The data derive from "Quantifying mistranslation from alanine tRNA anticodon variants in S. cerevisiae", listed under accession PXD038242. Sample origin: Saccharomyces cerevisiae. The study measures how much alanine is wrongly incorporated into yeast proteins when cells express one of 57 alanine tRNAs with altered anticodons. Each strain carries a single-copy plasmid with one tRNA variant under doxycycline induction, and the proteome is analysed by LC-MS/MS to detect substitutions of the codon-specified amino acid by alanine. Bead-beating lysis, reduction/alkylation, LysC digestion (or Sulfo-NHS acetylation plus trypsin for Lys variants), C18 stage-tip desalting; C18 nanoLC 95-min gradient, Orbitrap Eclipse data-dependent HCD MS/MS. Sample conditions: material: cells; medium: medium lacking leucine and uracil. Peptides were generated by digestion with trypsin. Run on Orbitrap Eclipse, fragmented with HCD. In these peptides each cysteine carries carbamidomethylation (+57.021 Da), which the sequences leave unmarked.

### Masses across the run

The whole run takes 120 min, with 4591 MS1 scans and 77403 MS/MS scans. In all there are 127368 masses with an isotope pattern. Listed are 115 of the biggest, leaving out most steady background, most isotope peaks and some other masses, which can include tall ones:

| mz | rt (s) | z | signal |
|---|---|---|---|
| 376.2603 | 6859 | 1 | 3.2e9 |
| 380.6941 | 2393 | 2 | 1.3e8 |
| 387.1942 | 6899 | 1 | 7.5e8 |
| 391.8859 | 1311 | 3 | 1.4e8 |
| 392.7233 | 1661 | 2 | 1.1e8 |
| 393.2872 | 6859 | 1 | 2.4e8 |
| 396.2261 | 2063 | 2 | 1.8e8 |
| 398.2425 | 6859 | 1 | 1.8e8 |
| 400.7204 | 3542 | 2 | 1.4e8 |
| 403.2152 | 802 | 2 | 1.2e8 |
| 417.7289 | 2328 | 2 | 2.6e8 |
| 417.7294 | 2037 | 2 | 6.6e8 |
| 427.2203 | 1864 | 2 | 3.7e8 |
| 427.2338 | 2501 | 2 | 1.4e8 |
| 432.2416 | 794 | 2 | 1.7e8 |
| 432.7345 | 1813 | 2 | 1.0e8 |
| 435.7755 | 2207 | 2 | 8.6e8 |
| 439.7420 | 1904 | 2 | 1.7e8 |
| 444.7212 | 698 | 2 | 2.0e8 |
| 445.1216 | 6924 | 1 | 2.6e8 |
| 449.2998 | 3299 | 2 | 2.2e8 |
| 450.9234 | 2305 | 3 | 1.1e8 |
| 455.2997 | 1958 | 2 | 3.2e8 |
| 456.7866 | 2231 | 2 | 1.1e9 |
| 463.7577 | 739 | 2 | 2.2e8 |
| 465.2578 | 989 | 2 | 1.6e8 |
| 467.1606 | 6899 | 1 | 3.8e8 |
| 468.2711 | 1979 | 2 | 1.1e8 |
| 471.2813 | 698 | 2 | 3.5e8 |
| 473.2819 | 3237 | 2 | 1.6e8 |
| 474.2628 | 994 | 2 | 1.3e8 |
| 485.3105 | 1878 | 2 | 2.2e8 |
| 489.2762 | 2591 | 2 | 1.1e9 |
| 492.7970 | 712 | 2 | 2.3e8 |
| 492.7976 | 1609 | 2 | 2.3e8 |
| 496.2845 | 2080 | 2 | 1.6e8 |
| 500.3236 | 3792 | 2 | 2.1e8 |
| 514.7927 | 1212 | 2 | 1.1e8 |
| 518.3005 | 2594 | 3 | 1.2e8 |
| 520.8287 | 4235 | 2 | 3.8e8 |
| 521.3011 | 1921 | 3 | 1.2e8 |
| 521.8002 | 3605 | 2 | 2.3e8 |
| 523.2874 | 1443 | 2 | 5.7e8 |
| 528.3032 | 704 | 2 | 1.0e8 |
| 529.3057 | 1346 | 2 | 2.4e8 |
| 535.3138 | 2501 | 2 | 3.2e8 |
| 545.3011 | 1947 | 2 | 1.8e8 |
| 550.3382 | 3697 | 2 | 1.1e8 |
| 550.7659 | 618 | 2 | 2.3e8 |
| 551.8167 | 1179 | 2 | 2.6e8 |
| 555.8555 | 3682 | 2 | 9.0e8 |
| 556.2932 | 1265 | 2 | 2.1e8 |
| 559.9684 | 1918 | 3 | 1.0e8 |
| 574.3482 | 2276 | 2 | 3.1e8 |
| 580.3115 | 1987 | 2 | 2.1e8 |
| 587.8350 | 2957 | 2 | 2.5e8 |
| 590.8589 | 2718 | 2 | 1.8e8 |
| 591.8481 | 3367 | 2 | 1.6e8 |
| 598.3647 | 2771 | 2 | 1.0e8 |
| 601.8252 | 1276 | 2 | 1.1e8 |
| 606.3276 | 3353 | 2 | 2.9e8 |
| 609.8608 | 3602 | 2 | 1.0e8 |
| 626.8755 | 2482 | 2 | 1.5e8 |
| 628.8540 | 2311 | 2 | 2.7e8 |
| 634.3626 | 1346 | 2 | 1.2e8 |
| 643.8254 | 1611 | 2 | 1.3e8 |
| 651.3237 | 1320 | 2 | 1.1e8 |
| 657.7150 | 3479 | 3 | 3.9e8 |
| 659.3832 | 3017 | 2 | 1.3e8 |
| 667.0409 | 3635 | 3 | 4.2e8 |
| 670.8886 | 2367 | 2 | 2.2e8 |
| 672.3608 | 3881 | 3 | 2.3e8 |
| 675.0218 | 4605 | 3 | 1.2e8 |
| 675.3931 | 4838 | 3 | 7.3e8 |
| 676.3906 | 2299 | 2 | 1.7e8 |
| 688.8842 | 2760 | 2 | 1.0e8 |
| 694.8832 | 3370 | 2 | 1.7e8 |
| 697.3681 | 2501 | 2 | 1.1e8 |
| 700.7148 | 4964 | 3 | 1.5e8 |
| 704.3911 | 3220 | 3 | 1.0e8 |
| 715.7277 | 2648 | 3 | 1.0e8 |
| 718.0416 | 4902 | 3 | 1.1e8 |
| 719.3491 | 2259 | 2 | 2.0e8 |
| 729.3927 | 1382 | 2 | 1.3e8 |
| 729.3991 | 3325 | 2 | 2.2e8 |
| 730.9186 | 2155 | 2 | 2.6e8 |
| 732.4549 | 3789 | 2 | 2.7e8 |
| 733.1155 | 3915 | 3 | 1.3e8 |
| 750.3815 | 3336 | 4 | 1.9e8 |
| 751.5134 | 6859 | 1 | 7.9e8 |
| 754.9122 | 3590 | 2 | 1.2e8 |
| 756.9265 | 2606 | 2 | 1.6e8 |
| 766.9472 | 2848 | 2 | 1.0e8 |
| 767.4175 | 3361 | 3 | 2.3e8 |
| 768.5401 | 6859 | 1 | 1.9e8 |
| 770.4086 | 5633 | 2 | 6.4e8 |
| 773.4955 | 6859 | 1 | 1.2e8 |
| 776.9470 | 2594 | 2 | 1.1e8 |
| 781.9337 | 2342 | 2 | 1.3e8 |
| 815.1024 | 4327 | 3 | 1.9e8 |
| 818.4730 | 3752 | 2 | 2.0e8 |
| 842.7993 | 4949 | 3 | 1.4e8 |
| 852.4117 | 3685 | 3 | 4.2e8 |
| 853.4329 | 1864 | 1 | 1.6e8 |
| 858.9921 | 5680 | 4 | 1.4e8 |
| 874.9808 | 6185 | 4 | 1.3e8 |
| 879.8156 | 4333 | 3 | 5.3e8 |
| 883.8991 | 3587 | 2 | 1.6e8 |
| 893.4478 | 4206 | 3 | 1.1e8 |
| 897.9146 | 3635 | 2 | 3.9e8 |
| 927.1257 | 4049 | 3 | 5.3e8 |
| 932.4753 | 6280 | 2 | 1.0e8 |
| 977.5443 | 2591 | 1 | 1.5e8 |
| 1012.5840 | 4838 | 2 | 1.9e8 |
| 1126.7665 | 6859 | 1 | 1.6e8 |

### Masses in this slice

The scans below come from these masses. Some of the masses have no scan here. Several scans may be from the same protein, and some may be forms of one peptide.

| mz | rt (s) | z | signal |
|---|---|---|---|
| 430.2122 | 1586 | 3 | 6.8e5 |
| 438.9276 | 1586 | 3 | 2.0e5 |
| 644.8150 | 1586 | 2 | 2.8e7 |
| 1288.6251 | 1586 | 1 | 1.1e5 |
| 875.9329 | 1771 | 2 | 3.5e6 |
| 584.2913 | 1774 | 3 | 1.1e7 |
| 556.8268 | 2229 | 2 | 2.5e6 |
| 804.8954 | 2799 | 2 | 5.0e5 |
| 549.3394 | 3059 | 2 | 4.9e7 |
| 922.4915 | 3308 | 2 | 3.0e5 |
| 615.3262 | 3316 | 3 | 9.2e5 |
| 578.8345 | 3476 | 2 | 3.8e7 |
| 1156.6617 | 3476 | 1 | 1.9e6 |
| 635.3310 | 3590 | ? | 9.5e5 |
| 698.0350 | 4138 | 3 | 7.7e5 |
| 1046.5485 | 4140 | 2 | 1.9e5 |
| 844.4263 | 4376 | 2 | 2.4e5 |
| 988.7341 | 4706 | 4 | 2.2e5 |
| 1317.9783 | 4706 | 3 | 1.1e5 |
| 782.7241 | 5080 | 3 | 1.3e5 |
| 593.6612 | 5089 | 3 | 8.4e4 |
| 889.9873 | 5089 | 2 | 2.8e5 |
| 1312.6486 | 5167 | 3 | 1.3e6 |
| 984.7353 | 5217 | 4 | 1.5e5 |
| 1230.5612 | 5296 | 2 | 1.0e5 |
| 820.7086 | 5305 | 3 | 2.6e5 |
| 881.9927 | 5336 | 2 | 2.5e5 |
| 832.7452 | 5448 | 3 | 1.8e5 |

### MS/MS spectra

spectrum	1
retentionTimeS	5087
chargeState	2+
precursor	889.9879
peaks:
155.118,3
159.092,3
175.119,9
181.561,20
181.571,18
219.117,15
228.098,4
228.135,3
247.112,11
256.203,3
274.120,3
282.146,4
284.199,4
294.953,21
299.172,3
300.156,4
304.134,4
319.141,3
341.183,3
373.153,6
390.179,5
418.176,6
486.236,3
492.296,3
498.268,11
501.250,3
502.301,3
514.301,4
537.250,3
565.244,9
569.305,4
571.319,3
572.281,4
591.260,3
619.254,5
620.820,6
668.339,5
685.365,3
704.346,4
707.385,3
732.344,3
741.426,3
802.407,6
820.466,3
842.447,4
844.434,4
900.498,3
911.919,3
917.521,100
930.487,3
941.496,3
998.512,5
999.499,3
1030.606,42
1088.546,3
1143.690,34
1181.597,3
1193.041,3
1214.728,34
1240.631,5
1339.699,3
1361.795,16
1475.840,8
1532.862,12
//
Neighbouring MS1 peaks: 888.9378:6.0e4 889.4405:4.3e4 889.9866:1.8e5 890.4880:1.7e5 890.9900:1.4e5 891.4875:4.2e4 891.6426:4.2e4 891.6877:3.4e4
Marked peaks: y1 (175.119); y3 (492.296); y5 (707.385); y6 (820.466); y7 (917.521); y8 (1030.606); y9 (1143.690); y10 (1214.728); y11 (1361.795); y12 (1475.840); y13 (1532.862); b2 (247.112); b3 (304.134); b4 (418.176); b5 (565.244); y7-NH3 (900.498); b5-CH4SO (501.250); b6-CH4SO (572.281); b6-NH3 (619.254); b7-CH4SO (685.365); b7-NH3 (732.344); b8-H2O (844.434); b9-H2O (941.496); a2 (219.117); a4 (390.179); a5 (537.250); internal-LN (228.135); internal-GNF (319.141)
Top hit: M[+15.9949]VGNFALLPLNTK[+42.0106]FR
Probability correct: 0.99
From: Actin-related protein 2/3 complex subunit 3 (ARC18, Q05933)

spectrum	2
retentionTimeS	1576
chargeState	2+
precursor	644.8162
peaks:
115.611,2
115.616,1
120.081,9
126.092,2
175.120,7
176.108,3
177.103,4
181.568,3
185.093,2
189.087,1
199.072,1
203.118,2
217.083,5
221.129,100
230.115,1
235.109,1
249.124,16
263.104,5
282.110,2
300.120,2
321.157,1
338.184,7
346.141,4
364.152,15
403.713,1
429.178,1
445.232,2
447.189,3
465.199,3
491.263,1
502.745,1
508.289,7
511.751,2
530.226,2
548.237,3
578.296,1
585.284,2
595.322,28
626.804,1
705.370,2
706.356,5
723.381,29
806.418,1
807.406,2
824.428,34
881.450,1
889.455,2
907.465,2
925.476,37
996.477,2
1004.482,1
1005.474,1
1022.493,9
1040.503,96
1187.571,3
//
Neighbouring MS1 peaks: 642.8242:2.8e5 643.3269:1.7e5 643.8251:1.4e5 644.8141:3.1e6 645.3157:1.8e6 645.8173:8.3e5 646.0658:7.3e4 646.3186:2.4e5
Marked peaks: y1 (175.120); y2 (338.184); y3 (508.289); y4 (595.322); y5 (723.381); y6 (824.428); y7 (925.476); y8 (1040.503); y9 (1187.571); b2 (249.124); b3 (364.152); b4 (465.199); y2-NH3 (321.157); y3-NH3 (491.263); y4-NH3 (578.296); y5-H2O (705.370); y5-NH3 (706.356); y6-H2O (806.418); y6-NH3 (807.406); y6-H2O++ (403.713); y7-H2O (907.465); y8-H2O (1022.493); y8-H2O++ (511.751); y9-H2O++ (585.284); b3-H2O (346.141); b4-H2O (447.189); b5-H2O (548.237); a2 (221.129); internal-DT-CO (189.087); internal-DT-H2O (199.072); internal-DT (217.083); internal-TQ (230.115); internal-FD-CO (235.109); internal-FD (263.104); imm(F) (120.081); imm(K(ac)-NH3) (126.092)
Top hit: TFDTTQSK[+42.0106]YR
Probability correct: 0.99
From: Hexokinase-2 (HXK2, P04807)

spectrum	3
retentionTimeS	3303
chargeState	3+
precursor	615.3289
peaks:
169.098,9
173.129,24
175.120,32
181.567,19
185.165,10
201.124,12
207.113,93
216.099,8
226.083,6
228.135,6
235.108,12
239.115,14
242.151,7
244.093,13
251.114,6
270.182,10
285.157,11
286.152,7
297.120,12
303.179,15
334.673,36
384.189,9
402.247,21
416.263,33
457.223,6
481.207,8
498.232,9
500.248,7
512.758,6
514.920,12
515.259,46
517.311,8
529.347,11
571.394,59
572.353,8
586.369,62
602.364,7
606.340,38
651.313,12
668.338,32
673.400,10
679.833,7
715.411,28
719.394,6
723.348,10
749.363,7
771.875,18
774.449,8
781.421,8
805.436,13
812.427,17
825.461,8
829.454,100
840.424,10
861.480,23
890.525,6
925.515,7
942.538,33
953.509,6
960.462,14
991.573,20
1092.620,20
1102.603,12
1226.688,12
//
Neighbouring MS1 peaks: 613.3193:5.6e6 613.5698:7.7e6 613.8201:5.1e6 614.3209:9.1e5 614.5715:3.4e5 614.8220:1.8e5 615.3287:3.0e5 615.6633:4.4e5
Marked peaks: y1 (175.120); y2 (303.179); y3 (416.263); y4 (529.347); y5 (586.369); y6 (715.411); y7 (829.454); y8 (942.538); y10 (1226.688); y14++ (805.436); b2 (235.108); y2-NH3 (286.152); y7-NH3 (812.427); y8-NH3 (925.515); a2 (207.113); internal-PA (169.098); internal-SQ (216.099); internal-NE-H2O (226.083); internal-IN (228.135); internal-LQ (242.151); internal-NE (244.093); internal-NK[+42.0106] (285.157); internal-PASQ (384.189); internal-PASQN (498.232); internal-SQNK[+42.0106] (500.248); internal-PASQNK[+42.0106] (668.338)
Top hit: SFPASQNK[+42.0106]INEGILQR
Probability correct: 0.99
From: Hexokinase-2 (HXK2, P04807)

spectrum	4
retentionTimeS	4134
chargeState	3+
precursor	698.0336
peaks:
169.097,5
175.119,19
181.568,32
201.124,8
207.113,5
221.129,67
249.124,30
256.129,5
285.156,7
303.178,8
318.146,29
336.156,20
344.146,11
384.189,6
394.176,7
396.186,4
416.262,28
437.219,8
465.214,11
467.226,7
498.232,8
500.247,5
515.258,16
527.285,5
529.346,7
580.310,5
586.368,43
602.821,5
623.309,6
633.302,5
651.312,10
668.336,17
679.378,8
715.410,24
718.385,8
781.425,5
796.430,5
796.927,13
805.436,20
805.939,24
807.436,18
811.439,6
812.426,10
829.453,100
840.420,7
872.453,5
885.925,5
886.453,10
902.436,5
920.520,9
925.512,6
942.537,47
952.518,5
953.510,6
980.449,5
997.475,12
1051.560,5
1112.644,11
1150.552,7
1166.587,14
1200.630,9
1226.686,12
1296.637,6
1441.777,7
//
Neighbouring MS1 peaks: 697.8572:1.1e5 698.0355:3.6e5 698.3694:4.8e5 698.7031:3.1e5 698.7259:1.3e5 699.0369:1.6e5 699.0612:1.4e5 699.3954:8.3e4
Compared with scan 3, the neutral mass is about 248.11 Da heavier. The peaks in common include scan 3's y3, y4, y5, y6, y7, y8, y10 and y14++.
Marked peaks: y1 (175.119); y2 (303.178); y3 (416.262); y4 (529.346); y5 (586.368); y6 (715.410); y7 (829.453); y8 (942.537); y9 (1112.644); y10 (1226.686); y12 (1441.777); y14++ (805.436); b2 (249.124); b3 (336.156); b6 (651.312); b9 (980.449); b10 (1150.552); y7-H2O (811.439); y7-NH3 (812.426); y8-NH3 (925.512); y14-H2O++ (796.430); y14-NH3++ (796.927); b3-H2O (318.146); b4-H2O (465.214); b6-H2O (633.302); b16-H2O++ (886.453); a2 (221.129); internal-PA (169.097); internal-PAS (256.129); internal-NK[+42.0106] (285.156); internal-PASQ (384.189); internal-PASQN (498.232); internal-SQNK[+42.0106] (500.247); internal-K[+42.0106]INE (527.285); internal-PASQNK[+42.0106] (668.336); y14++ iso1 (805.939)
Top hit: TFSFPASQNK[+42.0106]INEGILQR
Probability correct: 0.99
From: Hexokinase-2 (HXK2, P04807)

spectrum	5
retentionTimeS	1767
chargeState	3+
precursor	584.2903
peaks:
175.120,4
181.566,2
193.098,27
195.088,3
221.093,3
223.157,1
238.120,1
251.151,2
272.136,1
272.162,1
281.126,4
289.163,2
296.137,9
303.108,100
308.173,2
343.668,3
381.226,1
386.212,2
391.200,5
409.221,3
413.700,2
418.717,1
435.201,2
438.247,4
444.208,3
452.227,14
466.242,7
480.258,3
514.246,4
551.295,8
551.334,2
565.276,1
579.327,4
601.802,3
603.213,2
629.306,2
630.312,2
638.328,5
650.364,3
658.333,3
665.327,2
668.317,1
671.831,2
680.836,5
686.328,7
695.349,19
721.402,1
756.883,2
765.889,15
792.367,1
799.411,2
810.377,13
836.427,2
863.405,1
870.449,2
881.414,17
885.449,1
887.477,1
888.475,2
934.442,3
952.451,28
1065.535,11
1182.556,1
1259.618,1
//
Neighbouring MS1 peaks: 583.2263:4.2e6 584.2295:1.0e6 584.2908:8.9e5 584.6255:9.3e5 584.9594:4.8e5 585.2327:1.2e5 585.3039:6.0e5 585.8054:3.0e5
Marked peaks: y1 (175.120); y2 (289.163); y3 (452.227); y4 (551.295); y5 (638.328); y6 (695.349); y7 (810.377); y8 (881.414); y9 (952.451); y10 (1065.535); y11++ (601.802); y12 (1259.618); y12++ (630.312); y13++ (680.836); y14++ (765.889); b2 (221.093); b3 (391.200); b6 (686.328); b6++ (343.668); b7 (799.411); b8 (870.449); y2-NH3 (272.136); y3-NH3 (435.201); y7-H2O (792.367); y8-H2O (863.405); y9-H2O (934.442); y13-H2O++ (671.831); y14-H2O++ (756.883); b6-H2O (668.317); b12-H2O (1182.556); a2 (193.098); a6 (658.333); internal-GH (195.088); internal-HI-CO (223.157); internal-HI (251.151); internal-K[+42.0106]T (272.162); internal-TGH (296.137); internal-GHI (308.173); internal-TGHI (409.221); internal-K[+42.0106]TGH (466.242)
Top hit: GYK[+42.0106]TGHIAADGSVYNR
Probability correct: 0.99
From: Hexokinase-2 (HXK2, P04807)

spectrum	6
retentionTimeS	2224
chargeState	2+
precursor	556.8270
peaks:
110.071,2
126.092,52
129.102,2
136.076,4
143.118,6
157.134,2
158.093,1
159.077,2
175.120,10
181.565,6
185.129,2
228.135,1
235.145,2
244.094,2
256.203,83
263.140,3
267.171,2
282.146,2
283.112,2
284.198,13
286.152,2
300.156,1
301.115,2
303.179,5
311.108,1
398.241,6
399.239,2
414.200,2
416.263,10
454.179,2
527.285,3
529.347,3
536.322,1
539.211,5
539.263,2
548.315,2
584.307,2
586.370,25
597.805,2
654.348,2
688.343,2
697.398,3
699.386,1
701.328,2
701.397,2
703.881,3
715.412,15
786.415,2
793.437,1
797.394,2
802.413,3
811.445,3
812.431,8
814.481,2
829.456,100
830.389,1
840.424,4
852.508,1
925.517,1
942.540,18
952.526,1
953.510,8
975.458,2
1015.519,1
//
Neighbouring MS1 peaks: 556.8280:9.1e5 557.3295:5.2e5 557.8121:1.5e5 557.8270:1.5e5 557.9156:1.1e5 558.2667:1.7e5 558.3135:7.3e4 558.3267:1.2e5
Compared with scan 3, the neutral mass is about 731.33 Da lighter. Shared peaks include scan 3's y1, y2, y3, y4, y5, y6, y7 and y8.
Marked peaks: y1 (175.120); y2 (303.179); y3 (416.263); y4 (529.347); y5 (586.370); y6 (715.412); y7 (829.456); y8 (942.540); b2 (284.198); b3 (398.241); b4 (527.285); b5 (584.307); b6 (697.398); y1-NH3 (158.093); y2-NH3 (286.152); y3-NH3 (399.239); y7-H2O (811.445); y7-NH3 (812.431); y8-NH3 (925.517); b2-NH3 (267.171); a1 (143.118); a2 (256.203); prec-NH3++ (548.315); internal-IN (228.135); internal-NE (244.094); internal-EGI-H2O (282.146); internal-EGI (300.156); internal-NEG (301.115); internal-INEG (414.200); imm(K(ac)-NH3) (126.092)
Top hit: K[+42.0106]INEGILQR
Probability correct: 0.99
From: Hexokinase-2 (HXK2, P04807) (or a close relative)

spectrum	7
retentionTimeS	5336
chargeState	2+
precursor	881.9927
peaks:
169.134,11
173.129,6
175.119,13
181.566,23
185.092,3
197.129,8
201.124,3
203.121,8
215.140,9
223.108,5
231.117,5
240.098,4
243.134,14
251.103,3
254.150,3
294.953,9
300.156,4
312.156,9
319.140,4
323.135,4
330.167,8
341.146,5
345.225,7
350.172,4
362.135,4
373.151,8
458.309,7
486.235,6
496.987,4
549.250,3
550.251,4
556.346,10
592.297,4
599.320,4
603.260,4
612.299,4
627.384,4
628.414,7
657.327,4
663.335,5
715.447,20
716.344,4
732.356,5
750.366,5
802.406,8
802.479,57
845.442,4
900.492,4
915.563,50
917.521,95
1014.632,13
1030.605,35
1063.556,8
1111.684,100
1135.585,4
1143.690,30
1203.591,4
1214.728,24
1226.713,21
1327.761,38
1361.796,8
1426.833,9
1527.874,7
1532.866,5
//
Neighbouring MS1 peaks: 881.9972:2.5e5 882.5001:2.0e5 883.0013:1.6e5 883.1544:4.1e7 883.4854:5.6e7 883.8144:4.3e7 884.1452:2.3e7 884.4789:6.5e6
Relative to scan 1, this peptide measures about 15.99 Da lighter. Recurring here: that scan's y1, y7, y8, y9, y10, y11 and y13. Moved by the same mass: that scan's b2 to 231.117, b5 to 549.250.
Marked peaks: y1 (175.119); y7 (917.521); y8 (1030.605); y9 (1143.690); y10 (1214.728); y11 (1361.796); y13 (1532.866); b2 (231.117); b5 (549.250); y7-NH3 (900.492); b6-NH3 (603.260); b7-NH3 (716.344); a2 (203.121); internal-GNF (319.140)
Top hit: MVGNFALLPLNTK[+42.0106]FR
Probability correct: 0.98
From: Actin-related protein 2/3 complex subunit 3 (ARC18, Q05933)

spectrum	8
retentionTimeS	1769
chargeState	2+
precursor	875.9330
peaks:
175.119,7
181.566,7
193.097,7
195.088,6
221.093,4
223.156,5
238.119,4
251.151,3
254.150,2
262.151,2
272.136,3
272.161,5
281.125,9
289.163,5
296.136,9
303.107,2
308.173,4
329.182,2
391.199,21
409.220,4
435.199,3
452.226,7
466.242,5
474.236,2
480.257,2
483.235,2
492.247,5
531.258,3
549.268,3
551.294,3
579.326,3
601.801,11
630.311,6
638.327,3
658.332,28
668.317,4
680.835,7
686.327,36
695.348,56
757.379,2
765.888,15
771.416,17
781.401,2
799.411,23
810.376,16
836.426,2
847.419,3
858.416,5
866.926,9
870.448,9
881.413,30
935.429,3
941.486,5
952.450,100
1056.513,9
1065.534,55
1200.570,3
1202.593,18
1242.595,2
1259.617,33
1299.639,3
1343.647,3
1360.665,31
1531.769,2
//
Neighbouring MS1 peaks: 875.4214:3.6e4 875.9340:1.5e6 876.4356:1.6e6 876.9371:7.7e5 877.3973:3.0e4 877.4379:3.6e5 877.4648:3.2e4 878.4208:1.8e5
Same neutral mass as scan 5, at another charge and at about the same time. Recurring here: that scan's y8, y9, y10, y11++, y12, y12++, y13++ and y14++.
Marked peaks: y1 (175.119); y2 (289.163); y3 (452.226); y4 (551.294); y5 (638.327); y6 (695.348); y7 (810.376); y8 (881.413); y9 (952.450); y10 (1065.534); y11 (1202.593); y11++ (601.801); y12 (1259.617); y12++ (630.311); y13 (1360.665); y13++ (680.835); y14++ (765.888); y15++ (847.419); b2 (221.093); b3 (391.199); b4 (492.247); b5 (549.268); b6 (686.327); b7 (799.411); b8 (870.448); b9 (941.486); b10 (1056.513); b12 (1200.570); b13 (1299.639); y2-NH3 (272.136); y3-NH3 (435.199); y9-NH3 (935.429); y12-NH3 (1242.595); y13-NH3 (1343.647); y14-NH3++ (757.379); b4-H2O (474.236); b5-H2O (531.258); b6-H2O (668.317); b7-H2O (781.401); a2 (193.097); a6 (658.332); a7 (771.416); prec-H2O++ (866.926); internal-GH (195.088); internal-HI-CO (223.156); internal-HI (251.151); internal-K[+42.0106]T-H2O (254.150); internal-K[+42.0106]T (272.161); internal-TGH (296.136); internal-GHI (308.173); internal-K[+42.0106]TG (329.182); internal-TGHI (409.220); internal-K[+42.0106]TGH (466.242)
Top hit: GYK[+42.0106]TGHIAADGSVYNR
Probability correct: 0.99
From: Hexokinase-2 (HXK2, P04807)

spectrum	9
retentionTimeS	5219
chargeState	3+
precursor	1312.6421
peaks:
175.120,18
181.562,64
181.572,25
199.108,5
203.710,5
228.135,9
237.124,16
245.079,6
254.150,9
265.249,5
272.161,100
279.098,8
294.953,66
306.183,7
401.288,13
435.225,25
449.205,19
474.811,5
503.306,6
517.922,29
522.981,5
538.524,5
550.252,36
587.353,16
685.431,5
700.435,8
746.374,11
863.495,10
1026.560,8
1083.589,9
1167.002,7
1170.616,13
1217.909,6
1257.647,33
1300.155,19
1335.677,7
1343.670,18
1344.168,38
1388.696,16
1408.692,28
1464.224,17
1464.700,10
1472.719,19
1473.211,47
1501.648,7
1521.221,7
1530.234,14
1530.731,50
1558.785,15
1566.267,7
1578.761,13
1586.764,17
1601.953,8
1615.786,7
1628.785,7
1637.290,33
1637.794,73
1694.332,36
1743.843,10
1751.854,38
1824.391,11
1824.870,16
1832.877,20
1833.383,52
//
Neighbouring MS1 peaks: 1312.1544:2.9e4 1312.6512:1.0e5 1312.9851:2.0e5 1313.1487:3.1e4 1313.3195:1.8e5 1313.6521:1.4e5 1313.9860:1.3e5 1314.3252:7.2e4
Marked peaks: y1 (175.120); y3 (401.288); y5 (587.353); y6 (700.435); y7 (863.495); y8 (1026.560); y9 (1083.589); y10 (1170.616); y11 (1257.647); y12 (1388.696); y13 (1558.785); y22++ (1300.155); y23++ (1343.670); y25++ (1472.719); y26++ (1530.234); y27++ (1586.764); y28++ (1637.290); y31++ (1832.877); b2 (272.161); b3 (435.225); b4 (550.252); b31++ (1824.870); y25-NH3++ (1464.224); y26-H2O++ (1521.221); y28-NH3++ (1628.785); y31-NH3++ (1824.391); b2-H2O (254.150); b6-H2O (746.374); internal-DE (245.079); internal-YD (279.098); internal-K[+42.0106]YD (449.205); y23++ iso1 (1344.168); y25++ iso1 (1473.211); y28++ iso1 (1637.794); y31++ iso1 (1833.383)
Top hit: TK[+42.0106]YDITIDEESPRPGQQTFEK[+42.0106]MSSGYYLGEILR
Probability correct: 0.90
From: Hexokinase-2 (HXK2, P04807)

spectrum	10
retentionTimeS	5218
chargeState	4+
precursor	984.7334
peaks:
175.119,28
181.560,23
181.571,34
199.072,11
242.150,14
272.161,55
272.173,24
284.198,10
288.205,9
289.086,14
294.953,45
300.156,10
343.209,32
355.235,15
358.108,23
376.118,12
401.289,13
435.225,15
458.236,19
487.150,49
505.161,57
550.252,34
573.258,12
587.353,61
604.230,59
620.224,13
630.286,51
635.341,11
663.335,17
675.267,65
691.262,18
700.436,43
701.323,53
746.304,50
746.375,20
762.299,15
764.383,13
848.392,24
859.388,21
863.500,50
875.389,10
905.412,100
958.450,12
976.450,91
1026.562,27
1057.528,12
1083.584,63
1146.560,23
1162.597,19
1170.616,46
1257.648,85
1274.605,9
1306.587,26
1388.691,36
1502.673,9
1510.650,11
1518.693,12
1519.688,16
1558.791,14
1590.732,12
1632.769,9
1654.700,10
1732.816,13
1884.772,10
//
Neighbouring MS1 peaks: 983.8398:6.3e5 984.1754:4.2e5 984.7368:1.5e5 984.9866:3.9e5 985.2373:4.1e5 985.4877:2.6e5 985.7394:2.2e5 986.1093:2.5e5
The same neutral mass as scan 9, at another charge and at about the same time. Recurring here: that scan's y6, y7, y8, y9, y10, y11, y12 and y13.
Marked peaks: y1 (175.119); y2 (288.205); y3 (401.289); y5 (587.353); y6 (700.436); y7 (863.500); y8 (1026.562); y9 (1083.584); y10 (1170.616); y11 (1257.648); y12 (1388.691); y13 (1558.791); b2 (272.161); b3 (435.225); b4 (550.252); b5 (663.335); b6 (764.383); b21++ (1274.605); b6-H2O (746.375); a5 (635.341); internal-LGE (300.156)
Top hit: TK[+42.0106]YDITIDEESPRPGQQTFEK[+42.0106]MSSGYYLGEILR
Probability correct: 0.90
From: Hexokinase-2 (HXK2, P04807)

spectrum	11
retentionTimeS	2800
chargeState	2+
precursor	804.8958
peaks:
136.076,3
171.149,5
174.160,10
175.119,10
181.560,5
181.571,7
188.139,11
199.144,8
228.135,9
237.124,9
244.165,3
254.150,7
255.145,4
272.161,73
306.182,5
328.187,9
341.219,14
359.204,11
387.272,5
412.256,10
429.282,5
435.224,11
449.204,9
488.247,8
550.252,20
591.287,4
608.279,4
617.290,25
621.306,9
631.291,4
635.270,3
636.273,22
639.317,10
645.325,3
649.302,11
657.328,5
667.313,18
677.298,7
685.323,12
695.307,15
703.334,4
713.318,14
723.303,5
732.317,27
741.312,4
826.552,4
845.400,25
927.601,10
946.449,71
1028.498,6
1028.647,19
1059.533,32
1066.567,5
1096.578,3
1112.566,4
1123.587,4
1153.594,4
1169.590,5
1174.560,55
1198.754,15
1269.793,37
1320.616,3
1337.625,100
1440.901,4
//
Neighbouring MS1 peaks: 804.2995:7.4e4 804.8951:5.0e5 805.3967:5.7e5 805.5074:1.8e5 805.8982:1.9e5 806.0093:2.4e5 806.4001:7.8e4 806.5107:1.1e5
Relative to scan 9, the neutral mass is about 2327.13 Da lighter. The peaks in common include scan 9's b2, b3, b4 and y1.
Marked peaks: y1 (175.119); y3 (359.204); y4 (488.247); y5 (617.290); y6 (732.317); y7 (845.400); y8 (946.449); y9 (1059.533); y10 (1174.560); b2 (272.161); b3 (435.224); b4 (550.252); y2-NH3 (255.145); b2-H2O (254.150); b5-H2O (645.325); a2 (244.165); internal-K[+42.0106]YD (449.204); imm(Y) (136.076)
Top hit: TK[+42.0106]YDITIDEESPR
Probability correct: 0.99
From: Hexokinase-2 (HXK2, P04807)

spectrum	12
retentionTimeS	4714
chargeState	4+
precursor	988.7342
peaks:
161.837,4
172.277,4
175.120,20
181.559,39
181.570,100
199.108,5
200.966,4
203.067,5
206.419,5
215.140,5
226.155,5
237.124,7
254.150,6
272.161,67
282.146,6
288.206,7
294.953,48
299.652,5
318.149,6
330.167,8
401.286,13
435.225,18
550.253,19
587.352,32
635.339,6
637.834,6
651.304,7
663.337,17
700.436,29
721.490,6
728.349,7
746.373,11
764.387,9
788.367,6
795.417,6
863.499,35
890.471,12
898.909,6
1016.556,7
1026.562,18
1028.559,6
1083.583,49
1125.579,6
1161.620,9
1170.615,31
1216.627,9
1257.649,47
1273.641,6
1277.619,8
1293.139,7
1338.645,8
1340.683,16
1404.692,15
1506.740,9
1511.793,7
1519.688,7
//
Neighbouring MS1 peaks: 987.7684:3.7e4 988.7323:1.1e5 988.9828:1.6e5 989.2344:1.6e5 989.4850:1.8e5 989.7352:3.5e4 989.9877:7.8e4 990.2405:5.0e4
Against scan 10, this peptide measures about 16.00 Da heavier. Recurring here: that scan's y3, y5, y6, y7, y8, y9, y10 and y11. Shifted by that mass: scan 10's y12 to 1404.692.
Marked peaks: y1 (175.120); y2 (288.206); y3 (401.286); y5 (587.352); y6 (700.436); y7 (863.499); y8 (1026.562); y9 (1083.583); y10 (1170.615); y11 (1257.649); y12 (1404.692); b2 (272.161); b3 (435.225); b4 (550.253); b5 (663.337); b6 (764.387); y12-CH4SO (1340.683); b2-H2O (254.150); b6-H2O (746.373); a5 (635.339); internal-IT (215.140); internal-K[+42.0106]M[+15.9949] (318.149); internal-DIT (330.167)
Top hit: TK[+42.0106]YDITIDEESPRPGQQTFEK[+42.0106]M[+15.9949]SSGYYLGEILR
Probability correct: 0.85
From: Hexokinase-2 (HXK2, P04807)

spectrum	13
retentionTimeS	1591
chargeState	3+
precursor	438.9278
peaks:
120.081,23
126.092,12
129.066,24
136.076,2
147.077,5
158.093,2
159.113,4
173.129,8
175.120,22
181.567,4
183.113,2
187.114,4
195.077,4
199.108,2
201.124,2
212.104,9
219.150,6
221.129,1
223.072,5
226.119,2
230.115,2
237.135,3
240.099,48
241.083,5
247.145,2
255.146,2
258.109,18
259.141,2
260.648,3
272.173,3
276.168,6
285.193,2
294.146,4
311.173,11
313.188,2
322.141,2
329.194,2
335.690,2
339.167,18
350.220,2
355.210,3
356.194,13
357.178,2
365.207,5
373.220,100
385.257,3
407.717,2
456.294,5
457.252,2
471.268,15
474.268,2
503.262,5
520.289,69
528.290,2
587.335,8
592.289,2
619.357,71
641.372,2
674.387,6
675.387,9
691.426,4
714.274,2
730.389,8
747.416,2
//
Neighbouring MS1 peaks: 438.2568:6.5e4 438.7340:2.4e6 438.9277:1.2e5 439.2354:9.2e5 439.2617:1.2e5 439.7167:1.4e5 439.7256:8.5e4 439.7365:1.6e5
Marked peaks: y1 (175.120); y4 (471.268); y5 (641.372); b2 (237.135); b3 (350.220); y1-NH3 (158.093); b6-NH3++ (329.194); imm(K(ac)-NH3) (126.092)
Top hit: VHLGPK[+42.0106]K[+42.0106]PQAR
Probability correct: 0.35
From: Hexokinase-2 (HXK2, P04807) (or a close relative), if the peptide is right

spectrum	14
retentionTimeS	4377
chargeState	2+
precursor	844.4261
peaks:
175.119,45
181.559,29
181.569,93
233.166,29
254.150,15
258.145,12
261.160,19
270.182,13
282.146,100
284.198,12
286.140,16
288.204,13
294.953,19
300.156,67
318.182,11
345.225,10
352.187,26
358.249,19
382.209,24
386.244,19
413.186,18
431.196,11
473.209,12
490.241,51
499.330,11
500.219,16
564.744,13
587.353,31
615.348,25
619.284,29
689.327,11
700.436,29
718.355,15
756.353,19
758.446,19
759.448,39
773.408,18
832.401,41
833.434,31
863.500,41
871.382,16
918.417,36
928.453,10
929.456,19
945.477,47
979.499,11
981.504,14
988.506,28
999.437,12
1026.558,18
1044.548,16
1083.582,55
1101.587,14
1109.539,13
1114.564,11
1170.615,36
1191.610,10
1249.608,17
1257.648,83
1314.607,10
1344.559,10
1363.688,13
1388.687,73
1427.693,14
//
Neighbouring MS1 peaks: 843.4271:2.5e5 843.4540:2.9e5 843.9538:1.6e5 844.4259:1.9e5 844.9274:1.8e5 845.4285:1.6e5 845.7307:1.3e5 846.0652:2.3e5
Compared with scan 9, the neutral mass is about 2248.07 Da lighter. Shared peaks include that scan's y5, y6, y7, y8, y9, y10, y11 and y12.
Marked peaks: y1 (175.119); y2 (288.204); y5 (587.353); y6 (700.436); y7 (863.500); y8 (1026.558); y9 (1083.582); y10 (1170.615); y11 (1257.648); y12 (1388.687); b2 (300.156); b3 (431.196); b2-H2O (282.146); b3-H2O (413.186); b4-H2O (500.219)
Top hit: EK[+42.0106]MSSGYYLGEILR
Probability correct: 0.98
From: Hexokinase-2 (HXK2, P04807)

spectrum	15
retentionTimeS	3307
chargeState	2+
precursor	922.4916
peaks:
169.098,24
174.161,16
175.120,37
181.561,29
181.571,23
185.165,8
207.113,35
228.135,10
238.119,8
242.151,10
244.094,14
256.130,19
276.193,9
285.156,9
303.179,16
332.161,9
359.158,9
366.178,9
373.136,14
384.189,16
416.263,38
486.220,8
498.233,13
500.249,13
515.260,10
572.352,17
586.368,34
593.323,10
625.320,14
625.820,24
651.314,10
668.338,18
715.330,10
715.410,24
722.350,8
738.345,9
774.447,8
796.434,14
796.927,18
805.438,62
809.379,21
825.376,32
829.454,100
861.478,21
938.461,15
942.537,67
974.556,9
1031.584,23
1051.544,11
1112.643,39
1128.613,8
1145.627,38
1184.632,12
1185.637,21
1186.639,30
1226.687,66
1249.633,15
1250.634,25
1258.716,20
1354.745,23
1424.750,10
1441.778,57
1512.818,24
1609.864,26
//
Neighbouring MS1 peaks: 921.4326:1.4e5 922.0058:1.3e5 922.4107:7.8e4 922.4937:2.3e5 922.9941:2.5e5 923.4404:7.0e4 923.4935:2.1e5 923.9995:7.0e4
Same neutral mass as scan 3, in a different charge state and at about the same time. The peaks in common include that scan's y2, y3, y5, y6, y7, y8, y10 and y14++.
Marked peaks: y1 (175.120); y2 (303.179); y3 (416.263); y5 (586.368); y6 (715.410); y7 (829.454); y8 (942.537); y9 (1112.643); y10 (1226.687); y11 (1354.745); y12 (1441.778); y13 (1512.818); y14 (1609.864); y14++ (805.438); b3 (332.161); y12-NH3 (1424.750); y14-H2O++ (796.434); y14-NH3++ (796.927); a2 (207.113); internal-PA (169.098); internal-IN (228.135); internal-PAS-H2O (238.119); internal-LQ (242.151); internal-NE (244.094); internal-PAS (256.130); internal-NK[+42.0106] (285.156); internal-PASQ (384.189); internal-PASQN (498.233); internal-SQNK[+42.0106] (500.249); internal-PASQNK[+42.0106] (668.338)
Top hit: SFPASQNK[+42.0106]INEGILQR
Probability correct: 0.99
From: Hexokinase-2 (HXK2, P04807)

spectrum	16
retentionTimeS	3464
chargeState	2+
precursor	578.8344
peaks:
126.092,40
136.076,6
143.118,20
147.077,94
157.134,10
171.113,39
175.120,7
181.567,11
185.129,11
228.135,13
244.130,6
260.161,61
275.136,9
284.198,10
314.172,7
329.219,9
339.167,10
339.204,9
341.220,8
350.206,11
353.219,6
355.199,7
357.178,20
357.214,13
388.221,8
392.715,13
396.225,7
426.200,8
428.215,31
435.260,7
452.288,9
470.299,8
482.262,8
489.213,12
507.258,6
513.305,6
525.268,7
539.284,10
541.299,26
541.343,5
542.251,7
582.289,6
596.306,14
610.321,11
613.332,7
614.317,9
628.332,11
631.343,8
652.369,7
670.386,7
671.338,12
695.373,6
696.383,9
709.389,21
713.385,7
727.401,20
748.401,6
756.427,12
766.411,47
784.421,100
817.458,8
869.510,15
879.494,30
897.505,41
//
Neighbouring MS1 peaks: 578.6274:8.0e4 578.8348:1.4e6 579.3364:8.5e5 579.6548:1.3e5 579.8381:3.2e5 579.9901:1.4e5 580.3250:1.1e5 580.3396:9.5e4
Marked peaks: y2 (147.077); y3 (260.161); b2 (185.129); b3 (314.172); b5 (541.299); b6 (628.332); b7 (727.401); b8 (784.421); b8++ (392.715); b9 (897.505); b6-H2O (610.321); b7-H2O (709.389); b7-H2O++ (355.199); b8-H2O (766.411); b9-H2O (879.494); a2 (157.134); a5 (513.305); a8 (756.427); a9 (869.510); internal-GI (171.113); internal-GK[+42.0106] (228.135); internal-SVG (244.130); internal-GII (284.198); internal-EGK[+42.0106]-H2O (339.167); internal-K[+42.0106]SV-H2O (339.204); internal-GIIG (341.220); internal-EGK[+42.0106] (357.178); internal-K[+42.0106]SV (357.214); internal-AEGK[+42.0106] (428.215); imm(K(ac)-NH3) (126.092); imm(K(ac)) (143.118)
Top hit: IAEGK[+42.0106]SVGIIGA
Probability correct: 0.99
From: Hexokinase-2 (HXK2, P04807)

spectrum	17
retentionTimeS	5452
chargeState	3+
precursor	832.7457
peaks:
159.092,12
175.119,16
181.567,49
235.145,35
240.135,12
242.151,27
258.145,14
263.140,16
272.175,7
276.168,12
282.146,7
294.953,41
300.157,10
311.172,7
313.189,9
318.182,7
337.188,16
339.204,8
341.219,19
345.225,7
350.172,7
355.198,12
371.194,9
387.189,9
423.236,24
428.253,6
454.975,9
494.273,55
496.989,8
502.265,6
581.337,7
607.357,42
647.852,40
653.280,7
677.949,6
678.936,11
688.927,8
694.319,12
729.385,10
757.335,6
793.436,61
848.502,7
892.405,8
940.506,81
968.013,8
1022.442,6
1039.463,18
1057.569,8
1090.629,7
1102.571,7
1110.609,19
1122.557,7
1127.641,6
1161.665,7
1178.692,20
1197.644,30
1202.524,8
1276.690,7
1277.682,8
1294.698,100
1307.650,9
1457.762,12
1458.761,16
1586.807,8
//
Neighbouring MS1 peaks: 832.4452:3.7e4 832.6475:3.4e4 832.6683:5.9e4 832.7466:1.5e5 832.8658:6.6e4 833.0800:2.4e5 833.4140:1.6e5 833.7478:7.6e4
Marked peaks: y1 (175.119); y2 (276.168); y3 (423.236); y4 (494.273); y5 (607.357); y6 (793.436); y7 (940.506); y8 (1110.609); y9 (1197.644); y10 (1294.698); y10++ (647.852); y11 (1457.762); y11++ (729.385); y12 (1586.807); b2 (263.140); b3 (350.172); b6 (653.280); b9 (1039.463); b10 (1202.524); y10-H2O (1276.690); y10-NH3 (1277.682); b8-H2O (892.405); b9-NH3 (1022.442); a2 (235.145); internal-SK[+42.0106]-H2O (240.135); internal-SK[+42.0106] (258.145); internal-K[+42.0106]E-H2O (282.146); internal-K[+42.0106]E (300.157); internal-K[+42.0106]F (318.182); internal-PSK[+42.0106]-H2O (337.188); internal-PSK[+42.0106] (355.198); internal-SK[+42.0106]E (387.189); internal-PSK[+42.0106]F (502.265); imm(W) (159.092); y11 iso1 (1458.761)
Top hit: VYSSTDSK[+42.0106]EYPSK[+42.0106]FWLAFTR
Probability correct: 0.90
From: Actin-related protein 2/3 complex subunit 3 (ARC18, Q05933)

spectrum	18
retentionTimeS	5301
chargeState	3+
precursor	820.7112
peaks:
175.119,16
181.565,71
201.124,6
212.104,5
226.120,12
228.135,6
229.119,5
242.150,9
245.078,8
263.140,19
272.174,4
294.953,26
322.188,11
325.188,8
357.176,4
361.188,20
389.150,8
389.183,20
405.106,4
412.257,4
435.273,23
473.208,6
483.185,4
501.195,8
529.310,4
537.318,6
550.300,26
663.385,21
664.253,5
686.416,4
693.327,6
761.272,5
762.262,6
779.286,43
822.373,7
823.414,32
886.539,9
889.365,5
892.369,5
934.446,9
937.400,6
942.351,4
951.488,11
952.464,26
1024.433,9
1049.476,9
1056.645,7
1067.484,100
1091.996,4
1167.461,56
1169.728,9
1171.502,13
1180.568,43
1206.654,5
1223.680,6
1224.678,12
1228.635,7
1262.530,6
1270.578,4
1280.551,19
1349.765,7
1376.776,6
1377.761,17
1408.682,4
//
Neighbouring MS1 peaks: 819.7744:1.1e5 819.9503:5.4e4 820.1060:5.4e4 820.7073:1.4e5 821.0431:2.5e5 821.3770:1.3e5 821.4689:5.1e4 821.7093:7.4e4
Marked peaks: y1 (175.119); y2 (322.188); y3 (435.273); y4 (550.300); y5 (663.385); y6 (823.414); y7 (952.464); y8 (1067.484); y9 (1180.568); y11 (1408.682); b3 (226.120); b4 (389.183); b9 (889.365); b11 (1167.461); b12 (1280.551); y7-H2O (934.446); y8-H2O (1049.476); b12-H2O (1262.530); a4 (361.188); internal-DI-CO (201.124); internal-DI (229.119); internal-DE (245.078); internal-CLD (389.150); internal-DEC (405.106); internal-PSNSD (501.195)
Top hit: GPAYPSNSDYDIIDECLDLFR
Probability correct: 0.99
From: Actin-related protein 2/3 complex subunit 3 (ARC18, Q05933)

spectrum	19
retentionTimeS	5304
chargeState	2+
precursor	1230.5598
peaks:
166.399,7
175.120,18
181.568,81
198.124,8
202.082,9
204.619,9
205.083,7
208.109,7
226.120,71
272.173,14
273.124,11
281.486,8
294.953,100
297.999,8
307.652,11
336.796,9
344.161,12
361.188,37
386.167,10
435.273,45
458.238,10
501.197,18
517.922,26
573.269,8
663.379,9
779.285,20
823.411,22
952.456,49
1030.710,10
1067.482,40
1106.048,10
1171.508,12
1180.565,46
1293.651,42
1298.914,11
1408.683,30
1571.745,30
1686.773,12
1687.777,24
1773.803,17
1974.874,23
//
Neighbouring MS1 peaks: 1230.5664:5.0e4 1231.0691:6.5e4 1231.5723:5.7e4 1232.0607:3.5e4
The same neutral mass as scan 18, at another charge and at about the same time. Recurring here: scan 18's y1, y3, y5, y6, y7, y8, y9 and y11.
Marked peaks: y1 (175.120); y3 (435.273); y5 (663.379); y6 (823.411); y7 (952.456); y8 (1067.482); y9 (1180.565); y10 (1293.651); y11 (1408.683); y12 (1571.745); y13 (1686.773); y14 (1773.803); y16 (1974.874); b3 (226.120); b6 (573.269); b3-H2O (208.109); a3 (198.124); internal-SN (202.082); internal-PSNS (386.167); internal-PSNSD (501.197); y13 iso1 (1687.777)
Top hit: GPAYPSNSDYDIIDECLDLFR
Probability correct: 0.99
From: Actin-related protein 2/3 complex subunit 3 (ARC18, Q05933)

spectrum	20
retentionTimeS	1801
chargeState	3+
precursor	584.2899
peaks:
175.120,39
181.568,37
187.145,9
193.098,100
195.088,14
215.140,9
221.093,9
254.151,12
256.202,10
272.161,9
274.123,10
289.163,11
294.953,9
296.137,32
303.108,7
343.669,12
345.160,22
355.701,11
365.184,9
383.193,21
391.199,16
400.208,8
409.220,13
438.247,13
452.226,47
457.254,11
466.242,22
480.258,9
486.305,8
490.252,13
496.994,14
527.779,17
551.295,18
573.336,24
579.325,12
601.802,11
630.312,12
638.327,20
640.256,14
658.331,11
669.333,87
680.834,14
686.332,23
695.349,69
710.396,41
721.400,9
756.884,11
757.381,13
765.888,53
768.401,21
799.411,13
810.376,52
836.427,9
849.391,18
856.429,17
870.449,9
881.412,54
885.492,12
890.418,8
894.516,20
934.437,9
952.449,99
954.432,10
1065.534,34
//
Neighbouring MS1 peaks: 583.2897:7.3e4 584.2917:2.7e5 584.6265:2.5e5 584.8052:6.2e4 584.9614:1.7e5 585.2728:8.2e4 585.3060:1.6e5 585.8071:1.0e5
The same precursor as scan 5. Shared peaks include that scan's y7, y8, y9, y10, y11++, y12++, y13++ and y14++.
Marked peaks: y1 (175.120); y2 (289.163); y3 (452.226); y4 (551.295); y5 (638.327); y6 (695.349); y7 (810.376); y8 (881.412); y9 (952.449); y10 (1065.534); y11++ (601.802); y12++ (630.312); y13++ (680.834); y14++ (765.888); b2 (221.093); b3 (391.199); b6 (686.332); b6++ (343.669); b7 (799.411); b7++ (400.208); b8 (870.449); y9-H2O (934.437); y14-H2O++ (756.884); y14-NH3++ (757.381); a2 (193.098); a6 (658.331); internal-GH (195.088); internal-K[+42.0106]T-H2O (254.151); internal-K[+42.0106]T (272.161); internal-TGH (296.137); internal-TGHI (409.220); internal-K[+42.0106]TGH (466.242)
Top hit: GYK[+42.0106]TGHIAADGSVYNR
Probability correct: 0.99
From: Hexokinase-2 (HXK2, P04807)

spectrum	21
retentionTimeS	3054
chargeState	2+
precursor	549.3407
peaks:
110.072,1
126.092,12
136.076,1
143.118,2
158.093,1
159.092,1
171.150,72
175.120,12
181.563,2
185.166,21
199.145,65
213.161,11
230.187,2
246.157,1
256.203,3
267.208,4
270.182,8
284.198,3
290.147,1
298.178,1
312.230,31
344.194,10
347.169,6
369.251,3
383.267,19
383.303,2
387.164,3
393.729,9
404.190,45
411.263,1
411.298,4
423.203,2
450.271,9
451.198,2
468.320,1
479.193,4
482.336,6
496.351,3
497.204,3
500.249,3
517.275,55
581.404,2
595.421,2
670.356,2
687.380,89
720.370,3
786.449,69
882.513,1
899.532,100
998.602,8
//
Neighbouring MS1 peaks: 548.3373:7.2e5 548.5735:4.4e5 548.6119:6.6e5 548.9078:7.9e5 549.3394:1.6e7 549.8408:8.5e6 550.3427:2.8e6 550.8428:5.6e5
Marked peaks: y1 (175.120); y2 (290.147); y3 (347.169); y4 (404.190); y5 (517.275); y6 (687.380); y6++ (344.194); y7 (786.449); y7++ (393.729); y8 (899.532); y8++ (450.271); y9 (998.602); b2 (199.145); b3 (312.230); b4 (411.298); b5 (581.404); y1-NH3 (158.093); y4-NH3 (387.164); y5-NH3 (500.249); y6-NH3 (670.356); y8-NH3 (882.513); a2 (171.150); a4 (383.303); internal-VL-CO (185.166); internal-VL (213.161); internal-K[+42.0106]L-CO (256.203); internal-VK[+42.0106] (270.182); internal-K[+42.0106]L (284.198); internal-LVK[+42.0106] (383.267); internal-VLVK[+42.0106] (482.336); internal-LVK[+42.0106]L (496.351); imm(K(ac)-NH3) (126.092); imm(K(ac)) (143.118)
Top hit: VVLVK[+42.0106]LGGDR
Probability correct: 0.99
From: Hexokinase-2 (HXK2, P04807)

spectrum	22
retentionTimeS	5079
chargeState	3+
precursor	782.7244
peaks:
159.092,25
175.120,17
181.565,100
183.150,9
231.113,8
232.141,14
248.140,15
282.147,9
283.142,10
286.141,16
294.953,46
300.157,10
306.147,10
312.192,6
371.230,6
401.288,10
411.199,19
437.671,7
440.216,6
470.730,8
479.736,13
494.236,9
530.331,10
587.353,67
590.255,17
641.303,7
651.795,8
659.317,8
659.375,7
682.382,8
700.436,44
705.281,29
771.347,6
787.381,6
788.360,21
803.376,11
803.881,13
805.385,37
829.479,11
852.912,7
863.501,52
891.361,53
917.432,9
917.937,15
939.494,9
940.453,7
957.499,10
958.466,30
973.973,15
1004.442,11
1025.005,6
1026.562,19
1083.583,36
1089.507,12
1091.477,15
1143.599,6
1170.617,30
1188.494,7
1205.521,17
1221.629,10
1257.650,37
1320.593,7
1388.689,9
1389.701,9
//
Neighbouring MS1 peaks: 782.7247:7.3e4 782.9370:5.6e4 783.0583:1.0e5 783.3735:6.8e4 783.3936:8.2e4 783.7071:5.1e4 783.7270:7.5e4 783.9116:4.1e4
Relative to scan 14, this peptide measures about 658.31 Da heavier. Shared peaks include that scan's y5, y6, y7, y8, y9, y10, y11 and y12. Moved by the same mass: that scan's b2 to 958.466 (b8 here), b3 to 1089.507 (b9 here).
Marked peaks: y1 (175.120); y3 (401.288); y4 (530.331); y5 (587.353); y6 (700.436); y7 (863.501); y8 (1026.562); y9 (1083.583); y10 (1170.617); y11 (1257.650); y12 (1388.689); b3 (283.142); b4 (411.199); b6 (659.317); b7 (788.360); b8 (958.466); b8++ (479.736); b9 (1089.507); b12 (1320.593); b5-H2O (494.236); b6-H2O (641.303); b8-H2O (940.453); b8-H2O++ (470.730); b12-H2O++ (651.795); internal-EK[+42.0106]-H2O (282.147); internal-EK[+42.0106] (300.157); internal-YYL (440.216); y12 iso1 (1389.701)
Top hit: PGQQTFEK[+42.0106]MSSGYYLGEILR
Probability correct: 0.99
From: Hexokinase-2 (HXK2, P04807)

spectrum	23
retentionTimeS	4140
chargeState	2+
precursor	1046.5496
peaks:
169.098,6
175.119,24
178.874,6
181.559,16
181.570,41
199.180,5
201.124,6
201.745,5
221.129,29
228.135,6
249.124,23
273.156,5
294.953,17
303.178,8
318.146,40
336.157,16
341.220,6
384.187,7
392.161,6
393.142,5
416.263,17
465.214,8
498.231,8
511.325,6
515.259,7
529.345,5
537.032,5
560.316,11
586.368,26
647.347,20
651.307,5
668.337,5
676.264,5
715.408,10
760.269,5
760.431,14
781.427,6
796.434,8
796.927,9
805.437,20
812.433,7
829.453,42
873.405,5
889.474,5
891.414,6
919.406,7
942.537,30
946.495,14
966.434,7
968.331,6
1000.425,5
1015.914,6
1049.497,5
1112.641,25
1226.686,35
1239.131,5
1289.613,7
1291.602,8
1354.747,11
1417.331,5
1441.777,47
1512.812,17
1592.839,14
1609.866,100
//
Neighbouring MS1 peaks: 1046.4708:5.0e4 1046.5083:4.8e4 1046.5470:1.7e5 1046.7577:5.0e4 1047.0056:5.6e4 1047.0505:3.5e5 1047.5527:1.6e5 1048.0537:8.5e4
Same neutral mass as scan 4, at another charge and at about the same time. The peaks in common include that scan's y5, y6, y7, y8, y9, y10, y12 and y14++.
Marked peaks: y1 (175.119); y2 (303.178); y3 (416.263); y4 (529.345); y5 (586.368); y6 (715.408); y7 (829.453); y8 (942.537); y9 (1112.641); y10 (1226.686); y11 (1354.747); y12 (1441.777); y13 (1512.812); y14 (1609.866); y14++ (805.437); b2 (249.124); b3 (336.157); y7-NH3 (812.433); y14-NH3 (1592.839); y14-H2O++ (796.434); y14-NH3++ (796.927); b3-H2O (318.146); b4-H2O (465.214); a2 (221.129); internal-PA (169.098); internal-IN (228.135); internal-PASQ (384.187); internal-PASQN (498.231); internal-PASQNK[+42.0106] (668.337)
Top hit: TFSFPASQNK[+42.0106]INEGILQR
Probability correct: 0.99
From: Hexokinase-2 (HXK2, P04807)

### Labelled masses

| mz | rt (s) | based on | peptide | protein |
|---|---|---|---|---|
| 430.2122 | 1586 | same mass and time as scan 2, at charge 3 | TFDTTQSK[+42.0106]YR | HXK2 |
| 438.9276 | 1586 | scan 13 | VHLGPK[+42.0106]K[+42.0106]PQAR (only a guess) | HXK2 (or a close relative), if the peptide is right |
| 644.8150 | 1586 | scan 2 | TFDTTQSK[+42.0106]YR | HXK2 |
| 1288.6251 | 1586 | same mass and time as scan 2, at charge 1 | TFDTTQSK[+42.0106]YR | HXK2 |
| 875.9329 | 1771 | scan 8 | GYK[+42.0106]TGHIAADGSVYNR | HXK2 |
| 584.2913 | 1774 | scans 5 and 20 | GYK[+42.0106]TGHIAADGSVYNR | HXK2 |
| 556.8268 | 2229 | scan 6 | K[+42.0106]INEGILQR | HXK2 (or a close relative) |
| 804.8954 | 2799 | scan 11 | TK[+42.0106]YDITIDEESPR | HXK2 |
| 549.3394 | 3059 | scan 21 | VVLVK[+42.0106]LGGDR | HXK2 |
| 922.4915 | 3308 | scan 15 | SFPASQNK[+42.0106]INEGILQR | HXK2 |
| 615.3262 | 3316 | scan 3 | SFPASQNK[+42.0106]INEGILQR | HXK2 |
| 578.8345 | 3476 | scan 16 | IAEGK[+42.0106]SVGIIGA | HXK2 |
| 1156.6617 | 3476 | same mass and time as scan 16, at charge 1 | IAEGK[+42.0106]SVGIIGA | HXK2 |
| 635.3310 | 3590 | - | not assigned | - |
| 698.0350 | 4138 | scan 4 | TFSFPASQNK[+42.0106]INEGILQR | HXK2 |
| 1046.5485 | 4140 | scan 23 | TFSFPASQNK[+42.0106]INEGILQR | HXK2 |
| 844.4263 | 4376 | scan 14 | EK[+42.0106]MSSGYYLGEILR | HXK2 |
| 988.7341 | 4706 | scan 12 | TK[+42.0106]YDITIDEESPRPGQQTFEK[+42.0106]M[+15.9949]SSGYYLGEILR | HXK2 |
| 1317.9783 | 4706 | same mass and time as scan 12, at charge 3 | TK[+42.0106]YDITIDEESPRPGQQTFEK[+42.0106]M[+15.9949]SSGYYLGEILR | HXK2 |
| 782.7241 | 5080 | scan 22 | PGQQTFEK[+42.0106]MSSGYYLGEILR | HXK2 |
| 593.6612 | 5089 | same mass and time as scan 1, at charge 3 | M[+15.9949]VGNFALLPLNTK[+42.0106]FR | ARC18 |
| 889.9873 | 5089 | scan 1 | M[+15.9949]VGNFALLPLNTK[+42.0106]FR | ARC18 |
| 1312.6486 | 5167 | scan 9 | TK[+42.0106]YDITIDEESPRPGQQTFEK[+42.0106]MSSGYYLGEILR | HXK2 |
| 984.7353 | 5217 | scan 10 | TK[+42.0106]YDITIDEESPRPGQQTFEK[+42.0106]MSSGYYLGEILR | HXK2 |
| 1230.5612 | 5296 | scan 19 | GPAYPSNSDYDIIDECLDLFR | ARC18 |
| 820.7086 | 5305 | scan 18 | GPAYPSNSDYDIIDECLDLFR | ARC18 |
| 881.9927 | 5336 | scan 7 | MVGNFALLPLNTK[+42.0106]FR | ARC18 |
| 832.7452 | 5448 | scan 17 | VYSSTDSK[+42.0106]EYPSK[+42.0106]FWLAFTR | ARC18 |

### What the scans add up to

- Scans 1, 7, 17, 18 and 19: 3 peptides of Actin-related protein 2/3 complex subunit 3 (ARC18, Q05933). These scans cover residues 17-52 and 151-170 of its 178 residues.
- Scans 2, 3, 4, 5, 6, 8, 9, 10, 11, 12, 14, 15, 16, 20, 21, 22 and 23: 11 peptides of Hexokinase-2 (HXK2, P04807). These scans cover residues 94-113, 156-173, 283-315, 408-423 and 475-486 of its 486 residues. 1 of the peptides could also come from a close relative. Scan 13 may belong here too.